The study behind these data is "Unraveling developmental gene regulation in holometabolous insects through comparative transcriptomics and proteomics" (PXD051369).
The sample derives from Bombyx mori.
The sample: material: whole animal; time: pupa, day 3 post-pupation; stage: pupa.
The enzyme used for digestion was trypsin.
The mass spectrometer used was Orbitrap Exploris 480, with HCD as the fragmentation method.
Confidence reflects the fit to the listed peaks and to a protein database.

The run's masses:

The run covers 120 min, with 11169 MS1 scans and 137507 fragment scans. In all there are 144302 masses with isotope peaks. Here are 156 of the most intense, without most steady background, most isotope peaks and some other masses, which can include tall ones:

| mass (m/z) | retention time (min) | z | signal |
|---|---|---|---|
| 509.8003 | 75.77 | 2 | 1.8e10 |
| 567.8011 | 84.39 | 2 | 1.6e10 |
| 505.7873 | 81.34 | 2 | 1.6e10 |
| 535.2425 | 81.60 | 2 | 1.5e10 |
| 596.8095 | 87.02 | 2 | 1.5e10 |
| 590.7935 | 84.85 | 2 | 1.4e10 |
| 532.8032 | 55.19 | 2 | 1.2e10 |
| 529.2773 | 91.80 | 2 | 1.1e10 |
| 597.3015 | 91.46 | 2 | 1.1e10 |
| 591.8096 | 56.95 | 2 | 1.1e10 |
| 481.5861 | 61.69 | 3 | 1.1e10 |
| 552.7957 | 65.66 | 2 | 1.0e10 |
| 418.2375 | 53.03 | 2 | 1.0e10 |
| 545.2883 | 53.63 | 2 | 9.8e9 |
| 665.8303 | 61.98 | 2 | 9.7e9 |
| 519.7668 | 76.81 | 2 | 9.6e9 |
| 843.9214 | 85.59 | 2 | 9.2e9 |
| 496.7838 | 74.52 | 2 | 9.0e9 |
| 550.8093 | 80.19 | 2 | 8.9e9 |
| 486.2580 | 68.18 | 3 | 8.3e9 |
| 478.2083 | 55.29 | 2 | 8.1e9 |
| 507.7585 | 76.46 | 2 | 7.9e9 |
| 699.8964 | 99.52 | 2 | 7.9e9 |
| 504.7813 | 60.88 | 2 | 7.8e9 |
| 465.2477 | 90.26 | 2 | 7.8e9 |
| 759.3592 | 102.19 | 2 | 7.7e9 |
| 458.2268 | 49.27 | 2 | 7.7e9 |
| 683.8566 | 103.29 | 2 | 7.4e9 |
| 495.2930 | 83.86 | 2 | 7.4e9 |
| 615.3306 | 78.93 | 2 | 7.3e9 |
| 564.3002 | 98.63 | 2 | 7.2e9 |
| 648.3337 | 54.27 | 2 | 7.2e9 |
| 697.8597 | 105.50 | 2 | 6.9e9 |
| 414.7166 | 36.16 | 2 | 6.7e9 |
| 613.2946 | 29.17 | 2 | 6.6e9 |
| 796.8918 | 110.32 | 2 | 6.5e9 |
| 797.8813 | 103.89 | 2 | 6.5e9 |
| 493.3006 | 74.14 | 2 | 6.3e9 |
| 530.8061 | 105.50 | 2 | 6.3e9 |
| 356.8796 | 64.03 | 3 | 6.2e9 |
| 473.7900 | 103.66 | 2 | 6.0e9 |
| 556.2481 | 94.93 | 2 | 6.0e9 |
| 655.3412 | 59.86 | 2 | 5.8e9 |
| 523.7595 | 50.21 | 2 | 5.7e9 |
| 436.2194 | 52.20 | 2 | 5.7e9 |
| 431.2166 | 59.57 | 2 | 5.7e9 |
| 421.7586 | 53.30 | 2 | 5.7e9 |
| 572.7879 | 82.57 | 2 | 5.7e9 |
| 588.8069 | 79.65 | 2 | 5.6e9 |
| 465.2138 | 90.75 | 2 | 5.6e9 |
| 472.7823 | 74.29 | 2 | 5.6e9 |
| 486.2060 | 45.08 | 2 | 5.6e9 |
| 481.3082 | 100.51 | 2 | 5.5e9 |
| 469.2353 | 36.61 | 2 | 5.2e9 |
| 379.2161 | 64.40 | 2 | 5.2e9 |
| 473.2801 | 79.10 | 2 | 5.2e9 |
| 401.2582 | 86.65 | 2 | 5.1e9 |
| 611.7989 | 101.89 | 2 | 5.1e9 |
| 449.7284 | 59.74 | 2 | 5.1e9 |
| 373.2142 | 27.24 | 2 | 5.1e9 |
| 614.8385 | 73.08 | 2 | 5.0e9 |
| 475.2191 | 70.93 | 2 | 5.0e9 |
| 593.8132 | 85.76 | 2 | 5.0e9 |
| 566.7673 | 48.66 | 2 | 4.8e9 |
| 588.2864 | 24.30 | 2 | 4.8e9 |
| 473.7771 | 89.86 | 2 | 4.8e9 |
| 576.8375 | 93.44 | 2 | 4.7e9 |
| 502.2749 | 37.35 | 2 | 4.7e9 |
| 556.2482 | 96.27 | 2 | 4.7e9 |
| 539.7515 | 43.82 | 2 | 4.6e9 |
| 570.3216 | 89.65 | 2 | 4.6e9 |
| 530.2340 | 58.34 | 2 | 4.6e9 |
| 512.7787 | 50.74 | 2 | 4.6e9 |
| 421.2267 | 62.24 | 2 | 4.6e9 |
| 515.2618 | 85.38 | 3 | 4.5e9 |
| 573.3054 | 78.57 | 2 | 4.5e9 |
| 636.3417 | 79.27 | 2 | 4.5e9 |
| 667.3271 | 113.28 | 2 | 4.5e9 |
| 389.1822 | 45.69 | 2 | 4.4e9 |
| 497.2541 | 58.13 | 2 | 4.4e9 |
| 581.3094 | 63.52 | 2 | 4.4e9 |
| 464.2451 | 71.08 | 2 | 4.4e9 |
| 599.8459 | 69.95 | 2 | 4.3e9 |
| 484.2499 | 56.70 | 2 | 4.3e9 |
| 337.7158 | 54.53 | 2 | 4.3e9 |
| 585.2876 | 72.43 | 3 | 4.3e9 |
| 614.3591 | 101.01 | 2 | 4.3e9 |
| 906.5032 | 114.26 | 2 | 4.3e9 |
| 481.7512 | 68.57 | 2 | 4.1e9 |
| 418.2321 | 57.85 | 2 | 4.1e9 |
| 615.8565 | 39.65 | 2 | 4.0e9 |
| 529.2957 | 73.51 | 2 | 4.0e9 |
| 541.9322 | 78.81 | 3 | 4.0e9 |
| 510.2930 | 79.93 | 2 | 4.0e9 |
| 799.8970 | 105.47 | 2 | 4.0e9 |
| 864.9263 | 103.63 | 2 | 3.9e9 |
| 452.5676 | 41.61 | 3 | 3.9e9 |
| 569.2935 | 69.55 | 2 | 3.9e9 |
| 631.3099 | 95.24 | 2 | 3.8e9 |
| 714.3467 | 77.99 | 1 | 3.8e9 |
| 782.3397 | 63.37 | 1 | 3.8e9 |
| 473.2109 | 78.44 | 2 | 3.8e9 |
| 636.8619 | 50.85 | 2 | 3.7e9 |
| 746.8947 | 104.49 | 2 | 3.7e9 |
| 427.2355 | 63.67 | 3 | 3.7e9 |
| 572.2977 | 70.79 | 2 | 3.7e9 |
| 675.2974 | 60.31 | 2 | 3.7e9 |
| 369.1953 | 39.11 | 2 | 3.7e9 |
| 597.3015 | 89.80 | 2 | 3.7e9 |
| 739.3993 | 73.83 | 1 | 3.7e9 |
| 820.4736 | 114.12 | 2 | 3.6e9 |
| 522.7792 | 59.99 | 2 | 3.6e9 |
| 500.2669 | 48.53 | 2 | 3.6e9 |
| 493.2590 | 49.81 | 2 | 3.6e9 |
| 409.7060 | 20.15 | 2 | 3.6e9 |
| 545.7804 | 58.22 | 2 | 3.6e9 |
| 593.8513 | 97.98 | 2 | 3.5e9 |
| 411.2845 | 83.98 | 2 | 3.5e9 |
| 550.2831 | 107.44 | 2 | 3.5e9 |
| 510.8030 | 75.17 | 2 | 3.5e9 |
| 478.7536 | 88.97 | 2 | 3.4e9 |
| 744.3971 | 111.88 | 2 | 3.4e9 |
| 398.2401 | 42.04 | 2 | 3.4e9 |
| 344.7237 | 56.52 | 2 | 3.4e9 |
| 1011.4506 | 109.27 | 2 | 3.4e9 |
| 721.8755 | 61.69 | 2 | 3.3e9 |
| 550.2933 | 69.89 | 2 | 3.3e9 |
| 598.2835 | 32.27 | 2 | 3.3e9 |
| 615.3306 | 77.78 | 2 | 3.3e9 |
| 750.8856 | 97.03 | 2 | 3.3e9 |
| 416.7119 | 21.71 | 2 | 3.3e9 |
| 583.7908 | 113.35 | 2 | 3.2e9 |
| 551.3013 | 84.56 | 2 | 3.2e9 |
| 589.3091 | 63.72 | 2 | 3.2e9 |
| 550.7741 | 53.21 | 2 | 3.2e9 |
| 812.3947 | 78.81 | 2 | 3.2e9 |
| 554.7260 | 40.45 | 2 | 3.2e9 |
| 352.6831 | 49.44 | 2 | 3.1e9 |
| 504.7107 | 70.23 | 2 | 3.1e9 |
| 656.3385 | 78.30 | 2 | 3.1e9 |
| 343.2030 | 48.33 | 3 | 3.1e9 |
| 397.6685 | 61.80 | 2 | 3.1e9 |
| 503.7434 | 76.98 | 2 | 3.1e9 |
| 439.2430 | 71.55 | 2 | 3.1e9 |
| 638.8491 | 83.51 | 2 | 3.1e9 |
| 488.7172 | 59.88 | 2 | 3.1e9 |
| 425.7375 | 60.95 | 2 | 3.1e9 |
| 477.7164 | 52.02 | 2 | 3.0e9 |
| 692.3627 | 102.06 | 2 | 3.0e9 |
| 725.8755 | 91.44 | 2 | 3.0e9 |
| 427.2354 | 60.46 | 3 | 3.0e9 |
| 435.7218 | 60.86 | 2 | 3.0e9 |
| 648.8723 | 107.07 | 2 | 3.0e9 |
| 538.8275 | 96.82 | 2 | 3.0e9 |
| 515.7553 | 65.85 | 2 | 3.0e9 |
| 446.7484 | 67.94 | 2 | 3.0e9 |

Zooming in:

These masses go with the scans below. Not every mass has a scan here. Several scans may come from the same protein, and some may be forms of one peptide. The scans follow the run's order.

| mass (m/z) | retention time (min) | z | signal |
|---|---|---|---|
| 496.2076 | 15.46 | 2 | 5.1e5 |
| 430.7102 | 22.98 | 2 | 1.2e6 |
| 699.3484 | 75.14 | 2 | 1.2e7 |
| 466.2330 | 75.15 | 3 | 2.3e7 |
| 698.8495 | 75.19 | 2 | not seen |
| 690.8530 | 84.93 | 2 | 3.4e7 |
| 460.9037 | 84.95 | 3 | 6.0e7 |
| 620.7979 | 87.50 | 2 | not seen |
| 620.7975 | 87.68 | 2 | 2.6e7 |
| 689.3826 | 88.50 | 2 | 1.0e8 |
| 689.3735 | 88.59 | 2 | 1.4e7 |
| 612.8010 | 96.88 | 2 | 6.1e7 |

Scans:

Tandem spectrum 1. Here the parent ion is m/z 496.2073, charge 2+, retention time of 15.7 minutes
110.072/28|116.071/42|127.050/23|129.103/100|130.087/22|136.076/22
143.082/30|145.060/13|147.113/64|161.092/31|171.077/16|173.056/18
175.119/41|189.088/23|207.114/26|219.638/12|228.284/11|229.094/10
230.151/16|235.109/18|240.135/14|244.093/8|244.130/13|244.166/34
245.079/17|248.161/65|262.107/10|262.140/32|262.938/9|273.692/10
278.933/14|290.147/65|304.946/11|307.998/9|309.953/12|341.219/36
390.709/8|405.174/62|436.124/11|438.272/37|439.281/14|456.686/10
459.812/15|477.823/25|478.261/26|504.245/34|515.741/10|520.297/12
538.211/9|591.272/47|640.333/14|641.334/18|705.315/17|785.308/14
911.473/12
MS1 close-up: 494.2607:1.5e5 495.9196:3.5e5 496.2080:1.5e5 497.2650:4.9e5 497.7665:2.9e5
Explained peaks: y1 +R = 175.119; y2 +D = 290.147; y3 +D = 405.174; y4 +V = 504.245; y5 +S = 591.272; y6 +N = 705.315; b2 +GD = 173.056; a2 = 145.060
Ranked matches: {"GDNNSVDDR": 0.99}

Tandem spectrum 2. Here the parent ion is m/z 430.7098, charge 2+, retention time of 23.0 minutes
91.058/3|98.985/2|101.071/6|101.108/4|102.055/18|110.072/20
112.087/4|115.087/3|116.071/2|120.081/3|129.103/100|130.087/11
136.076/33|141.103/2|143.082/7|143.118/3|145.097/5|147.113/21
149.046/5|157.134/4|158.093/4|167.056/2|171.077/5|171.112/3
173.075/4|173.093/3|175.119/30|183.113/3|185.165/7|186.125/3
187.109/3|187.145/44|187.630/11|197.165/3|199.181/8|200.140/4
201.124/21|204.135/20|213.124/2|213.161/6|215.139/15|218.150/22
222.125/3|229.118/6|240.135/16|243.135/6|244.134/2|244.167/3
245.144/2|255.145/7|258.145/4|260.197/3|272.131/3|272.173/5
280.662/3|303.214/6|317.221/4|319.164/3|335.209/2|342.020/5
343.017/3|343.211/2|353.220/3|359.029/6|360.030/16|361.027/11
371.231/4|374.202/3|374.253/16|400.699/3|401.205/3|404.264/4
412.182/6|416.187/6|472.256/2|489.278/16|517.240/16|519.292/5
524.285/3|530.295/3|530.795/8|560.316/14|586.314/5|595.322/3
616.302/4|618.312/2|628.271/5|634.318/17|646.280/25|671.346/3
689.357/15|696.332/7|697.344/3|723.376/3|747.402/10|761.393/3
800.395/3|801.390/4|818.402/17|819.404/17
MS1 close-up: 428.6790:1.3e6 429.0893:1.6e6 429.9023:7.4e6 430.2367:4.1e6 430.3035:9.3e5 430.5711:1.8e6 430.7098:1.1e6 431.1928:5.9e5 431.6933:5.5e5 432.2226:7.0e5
Explained peaks: no assignments
Ranked matches: not identified

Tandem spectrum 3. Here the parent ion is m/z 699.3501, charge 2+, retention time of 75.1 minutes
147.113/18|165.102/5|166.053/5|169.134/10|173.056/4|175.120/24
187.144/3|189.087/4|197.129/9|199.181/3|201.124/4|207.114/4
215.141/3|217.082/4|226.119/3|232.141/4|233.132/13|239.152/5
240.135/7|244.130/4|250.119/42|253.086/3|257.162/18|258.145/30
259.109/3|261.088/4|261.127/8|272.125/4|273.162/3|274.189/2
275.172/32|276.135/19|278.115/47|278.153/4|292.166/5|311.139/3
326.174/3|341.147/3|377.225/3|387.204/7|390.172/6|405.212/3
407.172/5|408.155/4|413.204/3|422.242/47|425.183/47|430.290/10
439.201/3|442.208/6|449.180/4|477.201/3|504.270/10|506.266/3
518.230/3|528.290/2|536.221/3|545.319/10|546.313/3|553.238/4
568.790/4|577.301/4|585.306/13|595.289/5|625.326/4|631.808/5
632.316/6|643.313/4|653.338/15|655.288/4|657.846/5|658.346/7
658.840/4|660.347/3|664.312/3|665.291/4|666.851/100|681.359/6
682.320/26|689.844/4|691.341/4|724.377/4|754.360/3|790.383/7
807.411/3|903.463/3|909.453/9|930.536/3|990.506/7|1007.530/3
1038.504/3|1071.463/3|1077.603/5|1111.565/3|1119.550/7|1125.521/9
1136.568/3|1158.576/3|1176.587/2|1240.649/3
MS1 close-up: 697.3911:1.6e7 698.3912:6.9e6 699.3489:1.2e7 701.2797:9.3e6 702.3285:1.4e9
Explained peaks: y1 +R = 175.120; y3 +VR = 430.290; y4 +D = 545.319; y5 +D = 660.347; y6 +F = 807.411; y8 +SL = 1007.530; y8^2+ = 504.270; y9 +E = 1136.568; y9^2+ = 568.790; y10^2+ +L = 625.326; b2 +M(ox)L = 261.127; b3 +E = 390.172; b4 +S = 477.201; y4-NH3 = 528.290; y5-NH3 = 643.313; y6-NH3 = 790.383; y7-NH3 = 903.463; y8-NH3 = 990.506; y9-NH3 = 1119.550; b2-CH4SO = 197.129; b3-CH4SO = 326.174; b4-CH4SO = 413.204; b10-CH4SO = 1158.576; a2 = 233.132; prec-CH4SO^2+ = 666.851; prec-H2O^2+ = 689.844
Ranked matches: {"M(ox)LESLFDDVRR selected as M+1": 0.98}

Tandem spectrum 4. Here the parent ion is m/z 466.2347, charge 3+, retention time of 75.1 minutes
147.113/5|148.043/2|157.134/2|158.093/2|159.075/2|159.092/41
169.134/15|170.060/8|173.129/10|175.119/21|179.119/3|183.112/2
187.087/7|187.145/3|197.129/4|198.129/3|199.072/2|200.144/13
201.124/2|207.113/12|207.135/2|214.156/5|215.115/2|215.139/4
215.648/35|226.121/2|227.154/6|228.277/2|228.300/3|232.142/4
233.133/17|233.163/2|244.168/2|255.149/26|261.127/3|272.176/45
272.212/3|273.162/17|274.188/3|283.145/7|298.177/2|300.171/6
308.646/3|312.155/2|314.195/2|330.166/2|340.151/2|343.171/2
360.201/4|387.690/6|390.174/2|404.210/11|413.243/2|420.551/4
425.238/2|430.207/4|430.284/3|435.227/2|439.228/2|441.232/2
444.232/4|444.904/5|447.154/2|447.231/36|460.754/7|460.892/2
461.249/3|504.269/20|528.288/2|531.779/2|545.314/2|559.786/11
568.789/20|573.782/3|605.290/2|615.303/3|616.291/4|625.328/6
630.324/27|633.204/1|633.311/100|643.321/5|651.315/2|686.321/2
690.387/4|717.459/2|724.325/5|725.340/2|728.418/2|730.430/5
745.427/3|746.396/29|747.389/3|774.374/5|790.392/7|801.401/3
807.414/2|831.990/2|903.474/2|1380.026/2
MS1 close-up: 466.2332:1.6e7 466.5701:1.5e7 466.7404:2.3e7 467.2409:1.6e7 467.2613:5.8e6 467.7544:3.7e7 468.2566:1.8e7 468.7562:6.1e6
Explained peaks: y1 +R = 175.119; y3^2+ +VR = 215.648; y4 +D = 545.314; y4^2+ = 273.162; y6 +FD = 807.414; y6^2+ = 404.210; y7^2+ +L = 460.754; y8^2+ +S = 504.269; y9^2+ +E = 568.789; y10^2+ +L = 625.328; b2 +M(ox)L = 261.127; b3 +E = 390.174; y1-NH3 = 158.093; y2-NH3 = 314.195; y3-NH3^2+ = 207.135; y4-NH3 = 528.288; y5-NH3 = 643.321; y6-NH3 = 790.392; y7-NH3 = 903.474; y9-H2O^2+ = 559.786; b2-CH4SO = 197.129; a2 = 233.133; prec-CH4SO^3+ = 444.904; internal-LES-H2O = 312.155; internal-LES = 330.166
Ranked matches: {"M(ox)LESLFDDVRR": 0.99}
Likely co-fragmented peptide: WLWSQGR (2+, m/z 466.74): y2 = 232.142; b2 = 300.171; y3 = 360.201; y4 = 447.231; y5 = 633.311; y6 = 746.396

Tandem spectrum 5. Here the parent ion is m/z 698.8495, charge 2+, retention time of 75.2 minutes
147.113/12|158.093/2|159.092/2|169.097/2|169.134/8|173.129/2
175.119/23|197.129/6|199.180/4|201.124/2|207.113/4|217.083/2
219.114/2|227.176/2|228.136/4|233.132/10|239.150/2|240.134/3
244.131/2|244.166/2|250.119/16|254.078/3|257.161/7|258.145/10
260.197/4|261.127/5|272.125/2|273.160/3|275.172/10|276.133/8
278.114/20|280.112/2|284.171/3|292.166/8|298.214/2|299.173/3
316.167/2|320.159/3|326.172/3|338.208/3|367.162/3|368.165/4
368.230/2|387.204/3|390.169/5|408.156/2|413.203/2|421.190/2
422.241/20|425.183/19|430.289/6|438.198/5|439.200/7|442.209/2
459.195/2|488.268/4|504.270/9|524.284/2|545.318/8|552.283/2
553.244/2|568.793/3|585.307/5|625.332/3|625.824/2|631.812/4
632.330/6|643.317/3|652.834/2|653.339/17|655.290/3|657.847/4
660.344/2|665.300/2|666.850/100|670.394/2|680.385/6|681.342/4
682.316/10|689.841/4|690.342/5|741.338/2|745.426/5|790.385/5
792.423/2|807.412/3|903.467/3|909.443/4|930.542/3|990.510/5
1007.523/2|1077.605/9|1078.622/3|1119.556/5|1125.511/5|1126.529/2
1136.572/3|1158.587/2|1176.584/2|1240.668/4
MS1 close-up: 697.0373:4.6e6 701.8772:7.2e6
The same neutral mass as scan 4, at another charge and at about the same time. The peaks in common include that scan's b2, b3, y1, y4, y6, y8^2+, y9^2+ and y10^2+.
Explained peaks: y1 +R = 175.119; y3 +VR = 430.289; y4 +D = 545.318; y5 +D = 660.344; y6 +F = 807.412; y8 +SL = 1007.523; y8^2+ = 504.270; y9 +E = 1136.572; y9^2+ = 568.793; y10^2+ +L = 625.332; b2 +M(ox)L = 261.127; b3 +E = 390.169; y1-NH3 = 158.093; y5-NH3 = 643.317; y6-NH3 = 790.385; y7-NH3 = 903.467; y8-NH3 = 990.510; b2-CH4SO = 197.129; b3-CH4SO = 326.172; b4-CH4SO = 413.203; b4-H2O = 459.195; b10-CH4SO = 1158.587; a2 = 233.132; prec-CH4SO^2+ = 666.850; prec-H2O^2+ = 689.841; prec-NH3^2+ = 690.342
Ranked matches: {"M(ox)LESLFDDVRR": 0.99}

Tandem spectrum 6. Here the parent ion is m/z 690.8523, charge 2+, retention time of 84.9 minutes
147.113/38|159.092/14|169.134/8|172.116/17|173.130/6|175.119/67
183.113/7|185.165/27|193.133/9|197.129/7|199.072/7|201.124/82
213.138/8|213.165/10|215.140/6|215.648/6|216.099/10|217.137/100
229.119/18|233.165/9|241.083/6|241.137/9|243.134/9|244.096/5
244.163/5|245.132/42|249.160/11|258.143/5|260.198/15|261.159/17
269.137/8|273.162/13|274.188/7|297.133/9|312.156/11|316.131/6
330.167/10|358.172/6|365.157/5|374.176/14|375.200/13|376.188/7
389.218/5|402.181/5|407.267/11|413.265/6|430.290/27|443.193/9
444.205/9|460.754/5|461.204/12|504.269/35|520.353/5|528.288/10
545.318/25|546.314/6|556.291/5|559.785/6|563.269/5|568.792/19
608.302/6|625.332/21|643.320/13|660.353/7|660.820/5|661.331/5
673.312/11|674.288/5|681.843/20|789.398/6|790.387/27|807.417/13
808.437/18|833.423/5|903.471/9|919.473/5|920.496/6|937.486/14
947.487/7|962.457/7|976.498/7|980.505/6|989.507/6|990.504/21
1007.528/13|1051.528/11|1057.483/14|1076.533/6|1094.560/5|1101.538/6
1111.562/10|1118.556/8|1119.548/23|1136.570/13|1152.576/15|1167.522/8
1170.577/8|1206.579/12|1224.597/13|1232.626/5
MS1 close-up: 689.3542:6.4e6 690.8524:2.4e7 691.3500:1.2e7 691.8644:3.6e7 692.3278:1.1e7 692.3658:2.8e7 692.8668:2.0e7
Compared with scan 4, the neutral mass is about 15.99 Da lighter. The peaks in common include that scan's y1, y4, y6, y7^2+, y8^2+, y9^2+ and y10^2+. Shifted by that mass: scan 4's b2 to 245.132, b3 to 374.176.
Explained peaks: y1 +R = 175.119; y3 +VR = 430.290; y4 +D = 545.318; y5 +D = 660.353; y6 +F = 807.417; y7 +L = 920.496; y7^2+ = 460.754; y8 +S = 1007.528; y8^2+ = 504.269; y9 +E = 1136.570; y9^2+ = 568.792; y10^2+ +L = 625.332; b2 +ML = 245.132; b3 +E = 374.176; b4 +S = 461.204; b10 = 1206.579; y3-NH3 = 413.265; y4-NH3 = 528.288; y5-NH3 = 643.320; y6-H2O = 789.398; y6-NH3 = 790.387; y7-NH3 = 903.471; y8-H2O = 989.507; y8-NH3 = 990.504; y9-H2O = 1118.556; y9-NH3 = 1119.548; y9-H2O^2+ = 559.785; y10-NH3 = 1232.626; b4-H2O = 443.193; a2 = 217.137; prec-H2O^2+ = 681.843; internal-SL-CO = 173.130; internal-SL-H2O = 183.113; internal-SL = 201.124; internal-LE-CO = 215.140; internal-LF-CO = 233.165; internal-LE = 243.134; internal-LF = 261.159; internal-LES-H2O = 312.156; internal-LES = 330.167; internal-LFD = 376.188
Ranked matches: {"MLESLFDDVRR": 0.99}

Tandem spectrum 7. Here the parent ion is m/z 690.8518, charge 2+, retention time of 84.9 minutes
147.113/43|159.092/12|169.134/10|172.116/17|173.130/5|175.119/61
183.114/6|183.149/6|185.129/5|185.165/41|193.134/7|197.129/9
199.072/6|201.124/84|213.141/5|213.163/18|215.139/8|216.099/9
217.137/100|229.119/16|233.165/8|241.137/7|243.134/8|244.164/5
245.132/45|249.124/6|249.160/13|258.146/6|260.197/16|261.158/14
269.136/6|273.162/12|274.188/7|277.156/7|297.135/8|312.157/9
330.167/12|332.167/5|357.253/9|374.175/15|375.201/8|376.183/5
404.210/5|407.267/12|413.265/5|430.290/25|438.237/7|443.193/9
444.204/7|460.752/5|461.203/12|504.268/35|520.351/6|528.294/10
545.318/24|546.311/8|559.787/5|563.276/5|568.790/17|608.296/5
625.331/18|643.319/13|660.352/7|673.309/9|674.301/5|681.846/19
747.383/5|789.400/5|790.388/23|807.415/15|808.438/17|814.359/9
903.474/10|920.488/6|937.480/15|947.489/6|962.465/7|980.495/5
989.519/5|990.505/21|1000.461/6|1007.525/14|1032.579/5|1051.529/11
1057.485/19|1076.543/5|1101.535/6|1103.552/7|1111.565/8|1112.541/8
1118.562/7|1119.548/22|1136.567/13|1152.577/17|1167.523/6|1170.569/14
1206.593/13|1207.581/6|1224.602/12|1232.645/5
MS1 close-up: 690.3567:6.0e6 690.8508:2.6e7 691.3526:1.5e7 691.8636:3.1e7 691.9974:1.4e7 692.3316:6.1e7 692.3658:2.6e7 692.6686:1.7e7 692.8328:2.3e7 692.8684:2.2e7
Same precursor as scan 6 and at about the same time. Shared peaks include scan 6's y4, y6, y7^2+, y8, y8^2+, y9, y9^2+ and y10^2+.
Explained peaks: y1 +R = 175.119; y3 +VR = 430.290; y4 +D = 545.318; y6 +FD = 807.415; y6^2+ = 404.210; y7^2+ +L = 460.752; y8 +S = 1007.525; y8^2+ = 504.268; y9 +E = 1136.567; y9^2+ = 568.790; y10^2+ +L = 625.331; b2 +ML = 245.132; b3 +E = 374.175; b4 +S = 461.203; b10 = 1206.593; y3-NH3 = 413.265; y4-NH3 = 528.294; y5-NH3 = 643.319; y6-H2O = 789.400; y6-NH3 = 790.388; y7-NH3 = 903.474; y8-H2O = 989.519; y8-NH3 = 990.505; y9-H2O = 1118.562; y9-NH3 = 1119.548; y9-H2O^2+ = 559.787; b4-H2O = 443.193; a2 = 217.137; prec-H2O^2+ = 681.846; internal-SL-CO = 173.130; internal-SL-H2O = 183.114; internal-SL = 201.124; internal-LE-CO = 215.139; internal-LF-CO = 233.165; internal-LE = 243.134; internal-LF = 261.158; internal-LES-H2O = 312.157; internal-LES = 330.167
Ranked matches: {"MLESLFDDVRR": 0.99}

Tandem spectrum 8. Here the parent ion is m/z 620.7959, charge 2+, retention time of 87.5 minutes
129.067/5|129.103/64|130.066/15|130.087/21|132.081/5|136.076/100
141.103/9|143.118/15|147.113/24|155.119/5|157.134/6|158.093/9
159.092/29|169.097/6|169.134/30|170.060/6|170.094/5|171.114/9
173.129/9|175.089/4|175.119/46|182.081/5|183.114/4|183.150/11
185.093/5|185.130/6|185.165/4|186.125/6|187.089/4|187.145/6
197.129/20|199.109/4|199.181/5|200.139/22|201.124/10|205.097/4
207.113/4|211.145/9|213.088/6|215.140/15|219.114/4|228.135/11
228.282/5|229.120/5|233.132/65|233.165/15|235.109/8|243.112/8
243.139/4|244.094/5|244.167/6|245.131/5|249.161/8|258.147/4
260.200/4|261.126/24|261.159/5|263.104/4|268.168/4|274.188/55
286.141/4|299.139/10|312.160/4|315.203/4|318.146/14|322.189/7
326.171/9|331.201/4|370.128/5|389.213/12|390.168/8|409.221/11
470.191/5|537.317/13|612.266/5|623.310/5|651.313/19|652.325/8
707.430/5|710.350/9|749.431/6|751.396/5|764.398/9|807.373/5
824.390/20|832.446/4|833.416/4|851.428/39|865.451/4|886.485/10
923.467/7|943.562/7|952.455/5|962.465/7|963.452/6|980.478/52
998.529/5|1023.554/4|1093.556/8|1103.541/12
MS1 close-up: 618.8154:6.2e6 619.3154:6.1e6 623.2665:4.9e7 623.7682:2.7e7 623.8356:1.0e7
Compared with scan 4, the neutral mass is about 156.11 Da lighter. Shared peaks include that scan's b2, b3 and y1. Shifted by that mass: that scan's y4 to 389.213 (y3 here), y6 to 651.313 (y5 here).
Explained peaks: y1 +R = 175.119; y2 +V = 274.188; y3 +D = 389.213; y5 +FD = 651.313; y6 +L = 764.398; y7 +S = 851.428; y8 +E = 980.478; y9 +L = 1093.556; b2 +M(ox)L = 261.126; b3 +E = 390.168; y1-NH3 = 158.093; y7-H2O = 833.416; y8-H2O = 962.465; y8-NH3 = 963.452; b2-CH4SO = 197.129; b2-H2O = 243.112; b3-CH4SO = 326.171; a2 = 233.132
Ranked matches: {"M(ox)LESLFDDVR": 0.99}

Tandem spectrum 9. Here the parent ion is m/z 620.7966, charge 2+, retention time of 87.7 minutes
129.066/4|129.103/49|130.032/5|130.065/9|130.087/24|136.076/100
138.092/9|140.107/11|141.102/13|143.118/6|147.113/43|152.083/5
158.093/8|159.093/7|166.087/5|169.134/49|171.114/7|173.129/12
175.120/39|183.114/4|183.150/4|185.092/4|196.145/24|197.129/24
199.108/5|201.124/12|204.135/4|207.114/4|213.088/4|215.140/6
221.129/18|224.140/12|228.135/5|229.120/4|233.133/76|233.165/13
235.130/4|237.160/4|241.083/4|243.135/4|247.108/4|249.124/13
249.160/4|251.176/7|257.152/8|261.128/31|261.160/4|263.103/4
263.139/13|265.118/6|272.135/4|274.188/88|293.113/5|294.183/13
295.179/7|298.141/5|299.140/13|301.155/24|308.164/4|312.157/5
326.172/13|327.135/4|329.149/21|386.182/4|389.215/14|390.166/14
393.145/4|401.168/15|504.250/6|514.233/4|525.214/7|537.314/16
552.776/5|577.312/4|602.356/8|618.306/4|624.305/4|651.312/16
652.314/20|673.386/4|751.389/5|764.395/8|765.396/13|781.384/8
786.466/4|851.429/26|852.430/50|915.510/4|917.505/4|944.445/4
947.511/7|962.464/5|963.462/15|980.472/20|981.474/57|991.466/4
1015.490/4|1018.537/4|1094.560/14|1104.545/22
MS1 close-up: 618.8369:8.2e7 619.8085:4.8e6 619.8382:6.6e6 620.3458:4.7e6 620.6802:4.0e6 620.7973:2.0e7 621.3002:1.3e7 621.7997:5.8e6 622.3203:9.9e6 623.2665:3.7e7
The same precursor as scan 8 and at about the same time. Recurring here: that scan's b3, y1, y2, y3, y5, y6, y7 and y8.
Explained peaks: y1 +R = 175.120; y2 +V = 274.188; y3 +D = 389.215; y5 +FD = 651.312; y6 +L = 764.395; y7 +S = 851.429; y8 +E = 980.472; b2 +M(ox)L = 261.128; b3 +E = 390.166; y1-NH3 = 158.093; y8-H2O = 962.464; b2-CH4SO = 197.129; b3-CH4SO = 326.172; a2 = 233.133
Ranked matches: {"M(ox)LESLFDDVR": 0.99}

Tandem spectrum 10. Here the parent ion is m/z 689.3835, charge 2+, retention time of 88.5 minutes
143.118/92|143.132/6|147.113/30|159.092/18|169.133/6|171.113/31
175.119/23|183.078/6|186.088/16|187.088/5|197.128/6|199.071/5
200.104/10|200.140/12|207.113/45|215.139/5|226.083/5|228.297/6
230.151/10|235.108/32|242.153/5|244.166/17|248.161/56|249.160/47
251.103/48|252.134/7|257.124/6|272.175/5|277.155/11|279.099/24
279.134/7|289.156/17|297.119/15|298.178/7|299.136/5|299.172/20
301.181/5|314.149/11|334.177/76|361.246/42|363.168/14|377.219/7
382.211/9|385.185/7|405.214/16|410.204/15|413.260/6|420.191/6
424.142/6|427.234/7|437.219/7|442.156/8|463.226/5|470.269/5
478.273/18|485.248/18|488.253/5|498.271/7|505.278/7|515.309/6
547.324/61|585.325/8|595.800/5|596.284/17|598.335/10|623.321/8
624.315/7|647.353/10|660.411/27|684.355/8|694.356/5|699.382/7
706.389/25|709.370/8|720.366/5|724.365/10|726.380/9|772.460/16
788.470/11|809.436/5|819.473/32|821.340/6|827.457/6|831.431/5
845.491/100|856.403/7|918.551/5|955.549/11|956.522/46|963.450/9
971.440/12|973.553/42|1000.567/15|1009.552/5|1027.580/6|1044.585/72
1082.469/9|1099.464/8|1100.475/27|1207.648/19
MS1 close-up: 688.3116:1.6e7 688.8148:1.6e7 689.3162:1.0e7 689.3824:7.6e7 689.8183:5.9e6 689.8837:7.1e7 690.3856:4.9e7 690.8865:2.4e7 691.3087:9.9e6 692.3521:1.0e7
Explained peaks: y1 +K = 147.113; y2 +T = 248.161; y3 +L = 361.246; y4 +W = 547.324; y5 +L = 660.411; y6 +Q = 788.470; y7 +G = 845.491; y8 +Q = 973.553; y9 +A = 1044.585; y10 +Y = 1207.648; b2 +GL = 171.113; b3 +Y = 334.177; b4 +A = 405.214; b8 = 831.431; y2-H2O = 230.151; y8-H2O = 955.549; y8-NH3 = 956.522; y8-H2O^2+ = 478.273; a2 = 143.118; a4 = 377.219; internal-QG = 186.088; internal-LT-H2O = 197.128; internal-AQ = 200.104; internal-YA-CO = 207.113; internal-LT = 215.139; internal-YA = 235.108; internal-QL = 242.153; internal-LY-CO = 249.160; internal-AQG = 257.124; internal-LY = 277.155; internal-GQL = 299.172; internal-QGQ = 314.149; internal-YAQ = 363.168; internal-AQGQ = 385.185; internal-YAQG = 420.191; internal-QGQL = 427.234; immonium W = 159.092
Ranked matches: {"GLYAQGQLWLTK": 0.99}

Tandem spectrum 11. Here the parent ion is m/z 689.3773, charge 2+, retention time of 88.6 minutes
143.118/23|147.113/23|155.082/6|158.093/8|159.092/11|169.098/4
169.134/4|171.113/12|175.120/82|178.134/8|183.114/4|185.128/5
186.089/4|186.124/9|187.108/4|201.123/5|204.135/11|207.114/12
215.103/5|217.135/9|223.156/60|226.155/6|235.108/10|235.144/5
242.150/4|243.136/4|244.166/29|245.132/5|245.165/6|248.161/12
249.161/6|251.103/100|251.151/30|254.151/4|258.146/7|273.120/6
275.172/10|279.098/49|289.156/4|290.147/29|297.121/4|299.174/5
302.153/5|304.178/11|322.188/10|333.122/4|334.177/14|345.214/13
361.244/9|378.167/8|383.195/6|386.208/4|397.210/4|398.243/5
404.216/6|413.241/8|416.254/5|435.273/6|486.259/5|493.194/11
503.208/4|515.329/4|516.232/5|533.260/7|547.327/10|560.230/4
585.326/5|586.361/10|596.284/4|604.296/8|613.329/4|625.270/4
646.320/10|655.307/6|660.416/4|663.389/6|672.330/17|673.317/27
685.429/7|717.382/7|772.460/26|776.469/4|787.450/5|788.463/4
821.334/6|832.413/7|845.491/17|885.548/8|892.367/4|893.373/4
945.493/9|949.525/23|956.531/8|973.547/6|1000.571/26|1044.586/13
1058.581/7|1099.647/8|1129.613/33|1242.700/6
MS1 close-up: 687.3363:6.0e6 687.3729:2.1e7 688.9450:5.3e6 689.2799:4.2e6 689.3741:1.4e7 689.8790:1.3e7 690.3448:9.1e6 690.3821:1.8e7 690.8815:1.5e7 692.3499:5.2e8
Same precursor as scan 10 and at about the same time. Shared peaks include scan 10's y2, y3, y4, y5, y6, y7, y8 and y9.
Explained peaks: y1 +K = 147.113; y2 +T = 248.161; y3 +L = 361.244; y4 +W = 547.327; y5 +L = 660.416; y6 +Q = 788.463; y7 +G = 845.491; y8 +Q = 973.547; y9 +A = 1044.586; b2 +GL = 171.113; b3 +Y = 334.177; y8-NH3 = 956.531; a2 = 143.118; immonium W = 159.092
Ranked matches: {"GLYAQGQLWLTK": 0.90}

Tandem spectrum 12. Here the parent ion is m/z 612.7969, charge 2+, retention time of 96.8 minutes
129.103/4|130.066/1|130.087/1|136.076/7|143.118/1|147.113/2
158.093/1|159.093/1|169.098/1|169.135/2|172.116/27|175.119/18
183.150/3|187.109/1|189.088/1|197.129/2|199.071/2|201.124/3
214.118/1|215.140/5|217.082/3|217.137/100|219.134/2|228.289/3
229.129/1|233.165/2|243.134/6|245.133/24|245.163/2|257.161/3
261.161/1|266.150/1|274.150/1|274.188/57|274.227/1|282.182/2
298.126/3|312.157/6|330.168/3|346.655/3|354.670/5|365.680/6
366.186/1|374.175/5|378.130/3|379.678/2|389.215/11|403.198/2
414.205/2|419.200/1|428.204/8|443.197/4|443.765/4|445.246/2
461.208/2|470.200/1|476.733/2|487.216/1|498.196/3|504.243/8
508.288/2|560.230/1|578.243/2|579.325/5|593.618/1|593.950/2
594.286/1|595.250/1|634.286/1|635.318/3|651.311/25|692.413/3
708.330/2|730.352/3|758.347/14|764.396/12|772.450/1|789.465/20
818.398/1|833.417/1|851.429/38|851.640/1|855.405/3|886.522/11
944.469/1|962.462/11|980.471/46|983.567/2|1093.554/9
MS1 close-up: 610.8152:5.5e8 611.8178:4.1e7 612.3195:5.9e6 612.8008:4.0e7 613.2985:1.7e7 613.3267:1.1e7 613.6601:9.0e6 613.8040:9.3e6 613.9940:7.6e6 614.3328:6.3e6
Compared with scan 8, the neutral mass is about 16.00 Da lighter. The peaks in common include scan 8's y1, y2, y3, y5, y6, y7, y8 and y9. Shifted by that mass: scan 8's b2 to 245.133, b3 to 374.175.
Explained peaks: y1 +R = 175.119; y2 +V = 274.188; y3 +D = 389.215; y4 +D = 504.243; y5 +F = 651.311; y6 +L = 764.396; y7 +S = 851.429; y8 +E = 980.471; y9 +L = 1093.554; b2 +ML = 245.133; b3 +E = 374.175; b4 +S = 461.208; y1-NH3 = 158.093; y2-NH3 = 257.161; y4-NH3 = 487.216; y5-NH3 = 634.286; y7-H2O = 833.417; y8-H2O = 962.462; b4-H2O = 443.197; a2 = 217.137; internal-ES-CO = 189.088; internal-ES-H2O = 199.071; internal-SL = 201.124; internal-LE-CO = 215.140; internal-ES = 217.082; internal-LF-CO = 233.165; internal-LE = 243.134; internal-LF = 261.161; internal-LES-H2O = 312.157; internal-LES = 330.168; internal-FDD = 378.130
Ranked matches: {"MLESLFDDVR": 0.90}

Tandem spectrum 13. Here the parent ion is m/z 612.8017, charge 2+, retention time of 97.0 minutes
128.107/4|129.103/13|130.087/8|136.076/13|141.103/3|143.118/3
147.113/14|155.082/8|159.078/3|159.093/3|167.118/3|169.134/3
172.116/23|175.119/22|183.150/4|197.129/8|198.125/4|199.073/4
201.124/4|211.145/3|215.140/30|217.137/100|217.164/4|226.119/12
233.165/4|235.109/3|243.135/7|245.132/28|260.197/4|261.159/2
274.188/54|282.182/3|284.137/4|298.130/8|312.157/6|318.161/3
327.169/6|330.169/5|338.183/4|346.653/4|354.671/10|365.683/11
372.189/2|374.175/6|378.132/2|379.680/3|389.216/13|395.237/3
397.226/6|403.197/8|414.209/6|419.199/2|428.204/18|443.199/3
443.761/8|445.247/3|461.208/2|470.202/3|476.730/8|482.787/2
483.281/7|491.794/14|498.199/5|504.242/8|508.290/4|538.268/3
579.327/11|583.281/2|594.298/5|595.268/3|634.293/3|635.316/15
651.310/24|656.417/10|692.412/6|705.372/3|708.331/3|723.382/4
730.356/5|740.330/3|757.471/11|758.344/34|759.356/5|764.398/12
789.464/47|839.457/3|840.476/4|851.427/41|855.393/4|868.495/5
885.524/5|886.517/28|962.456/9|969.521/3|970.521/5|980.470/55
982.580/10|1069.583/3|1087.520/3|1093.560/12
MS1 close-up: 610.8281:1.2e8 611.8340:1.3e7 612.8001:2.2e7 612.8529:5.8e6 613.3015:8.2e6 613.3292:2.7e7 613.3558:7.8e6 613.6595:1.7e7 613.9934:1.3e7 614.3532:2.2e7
The same precursor as scan 12 and at about the same time. The peaks in common include that scan's y2, y3, y4, y5, y6, y7, y8 and y9.
Explained peaks: y1 +R = 175.119; y2 +V = 274.188; y3 +D = 389.216; y4 +D = 504.242; y5 +F = 651.310; y6 +L = 764.398; y7 +S = 851.427; y8 +E = 980.470; y9 +L = 1093.560; b2 +ML = 245.132; b3 +E = 374.175; b4 +S = 461.208; y3-NH3 = 372.189; y8-H2O = 962.456; b4-H2O = 443.199; a2 = 217.137; internal-LES-H2O = 312.157; internal-LES = 330.169; internal-FDD = 378.132
Ranked matches: {"MLESLFDDVR": 0.99}

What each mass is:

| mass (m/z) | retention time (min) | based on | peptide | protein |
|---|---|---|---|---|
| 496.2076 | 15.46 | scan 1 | GDNNSVDDR | Signal peptidase complex catalytic subunit SEC11 (Q2F5L1) |
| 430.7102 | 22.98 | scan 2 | unlabelled | - |
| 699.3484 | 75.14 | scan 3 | M(ox)LESLFDDVRR selected as M+1 | Signal peptidase complex catalytic subunit SEC11 (Q2F5L1) |
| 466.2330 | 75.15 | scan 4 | M(ox)LESLFDDVRR | Signal peptidase complex catalytic subunit SEC11 (Q2F5L1) |
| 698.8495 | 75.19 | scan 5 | M(ox)LESLFDDVRR | Signal peptidase complex catalytic subunit SEC11 (Q2F5L1) |
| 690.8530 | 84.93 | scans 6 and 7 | MLESLFDDVRR | Signal peptidase complex catalytic subunit SEC11 (Q2F5L1) |
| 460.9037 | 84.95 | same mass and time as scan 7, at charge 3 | MLESLFDDVRR | Signal peptidase complex catalytic subunit SEC11 (Q2F5L1) |
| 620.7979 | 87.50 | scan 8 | M(ox)LESLFDDVR | Signal peptidase complex catalytic subunit SEC11 (Q2F5L1) |
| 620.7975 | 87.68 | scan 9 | M(ox)LESLFDDVR | Signal peptidase complex catalytic subunit SEC11 (Q2F5L1) |
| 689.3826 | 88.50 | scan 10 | GLYAQGQLWLTK | Signal peptidase complex catalytic subunit SEC11 (Q2F5L1) |
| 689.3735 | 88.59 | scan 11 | GLYAQGQLWLTK | Signal peptidase complex catalytic subunit SEC11 (Q2F5L1) |
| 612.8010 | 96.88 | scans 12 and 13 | MLESLFDDVR | Signal peptidase complex catalytic subunit SEC11 (Q2F5L1) |

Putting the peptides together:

- Scans 1, 3, 4, 5, 6, 7, 8, 9, 10, 11, 12 and 13: 4 peptides of Signal peptidase complex catalytic subunit SEC11 (692977, Q2F5L1). These scans cover residues 1-11 and 114-134 of its 178 residues.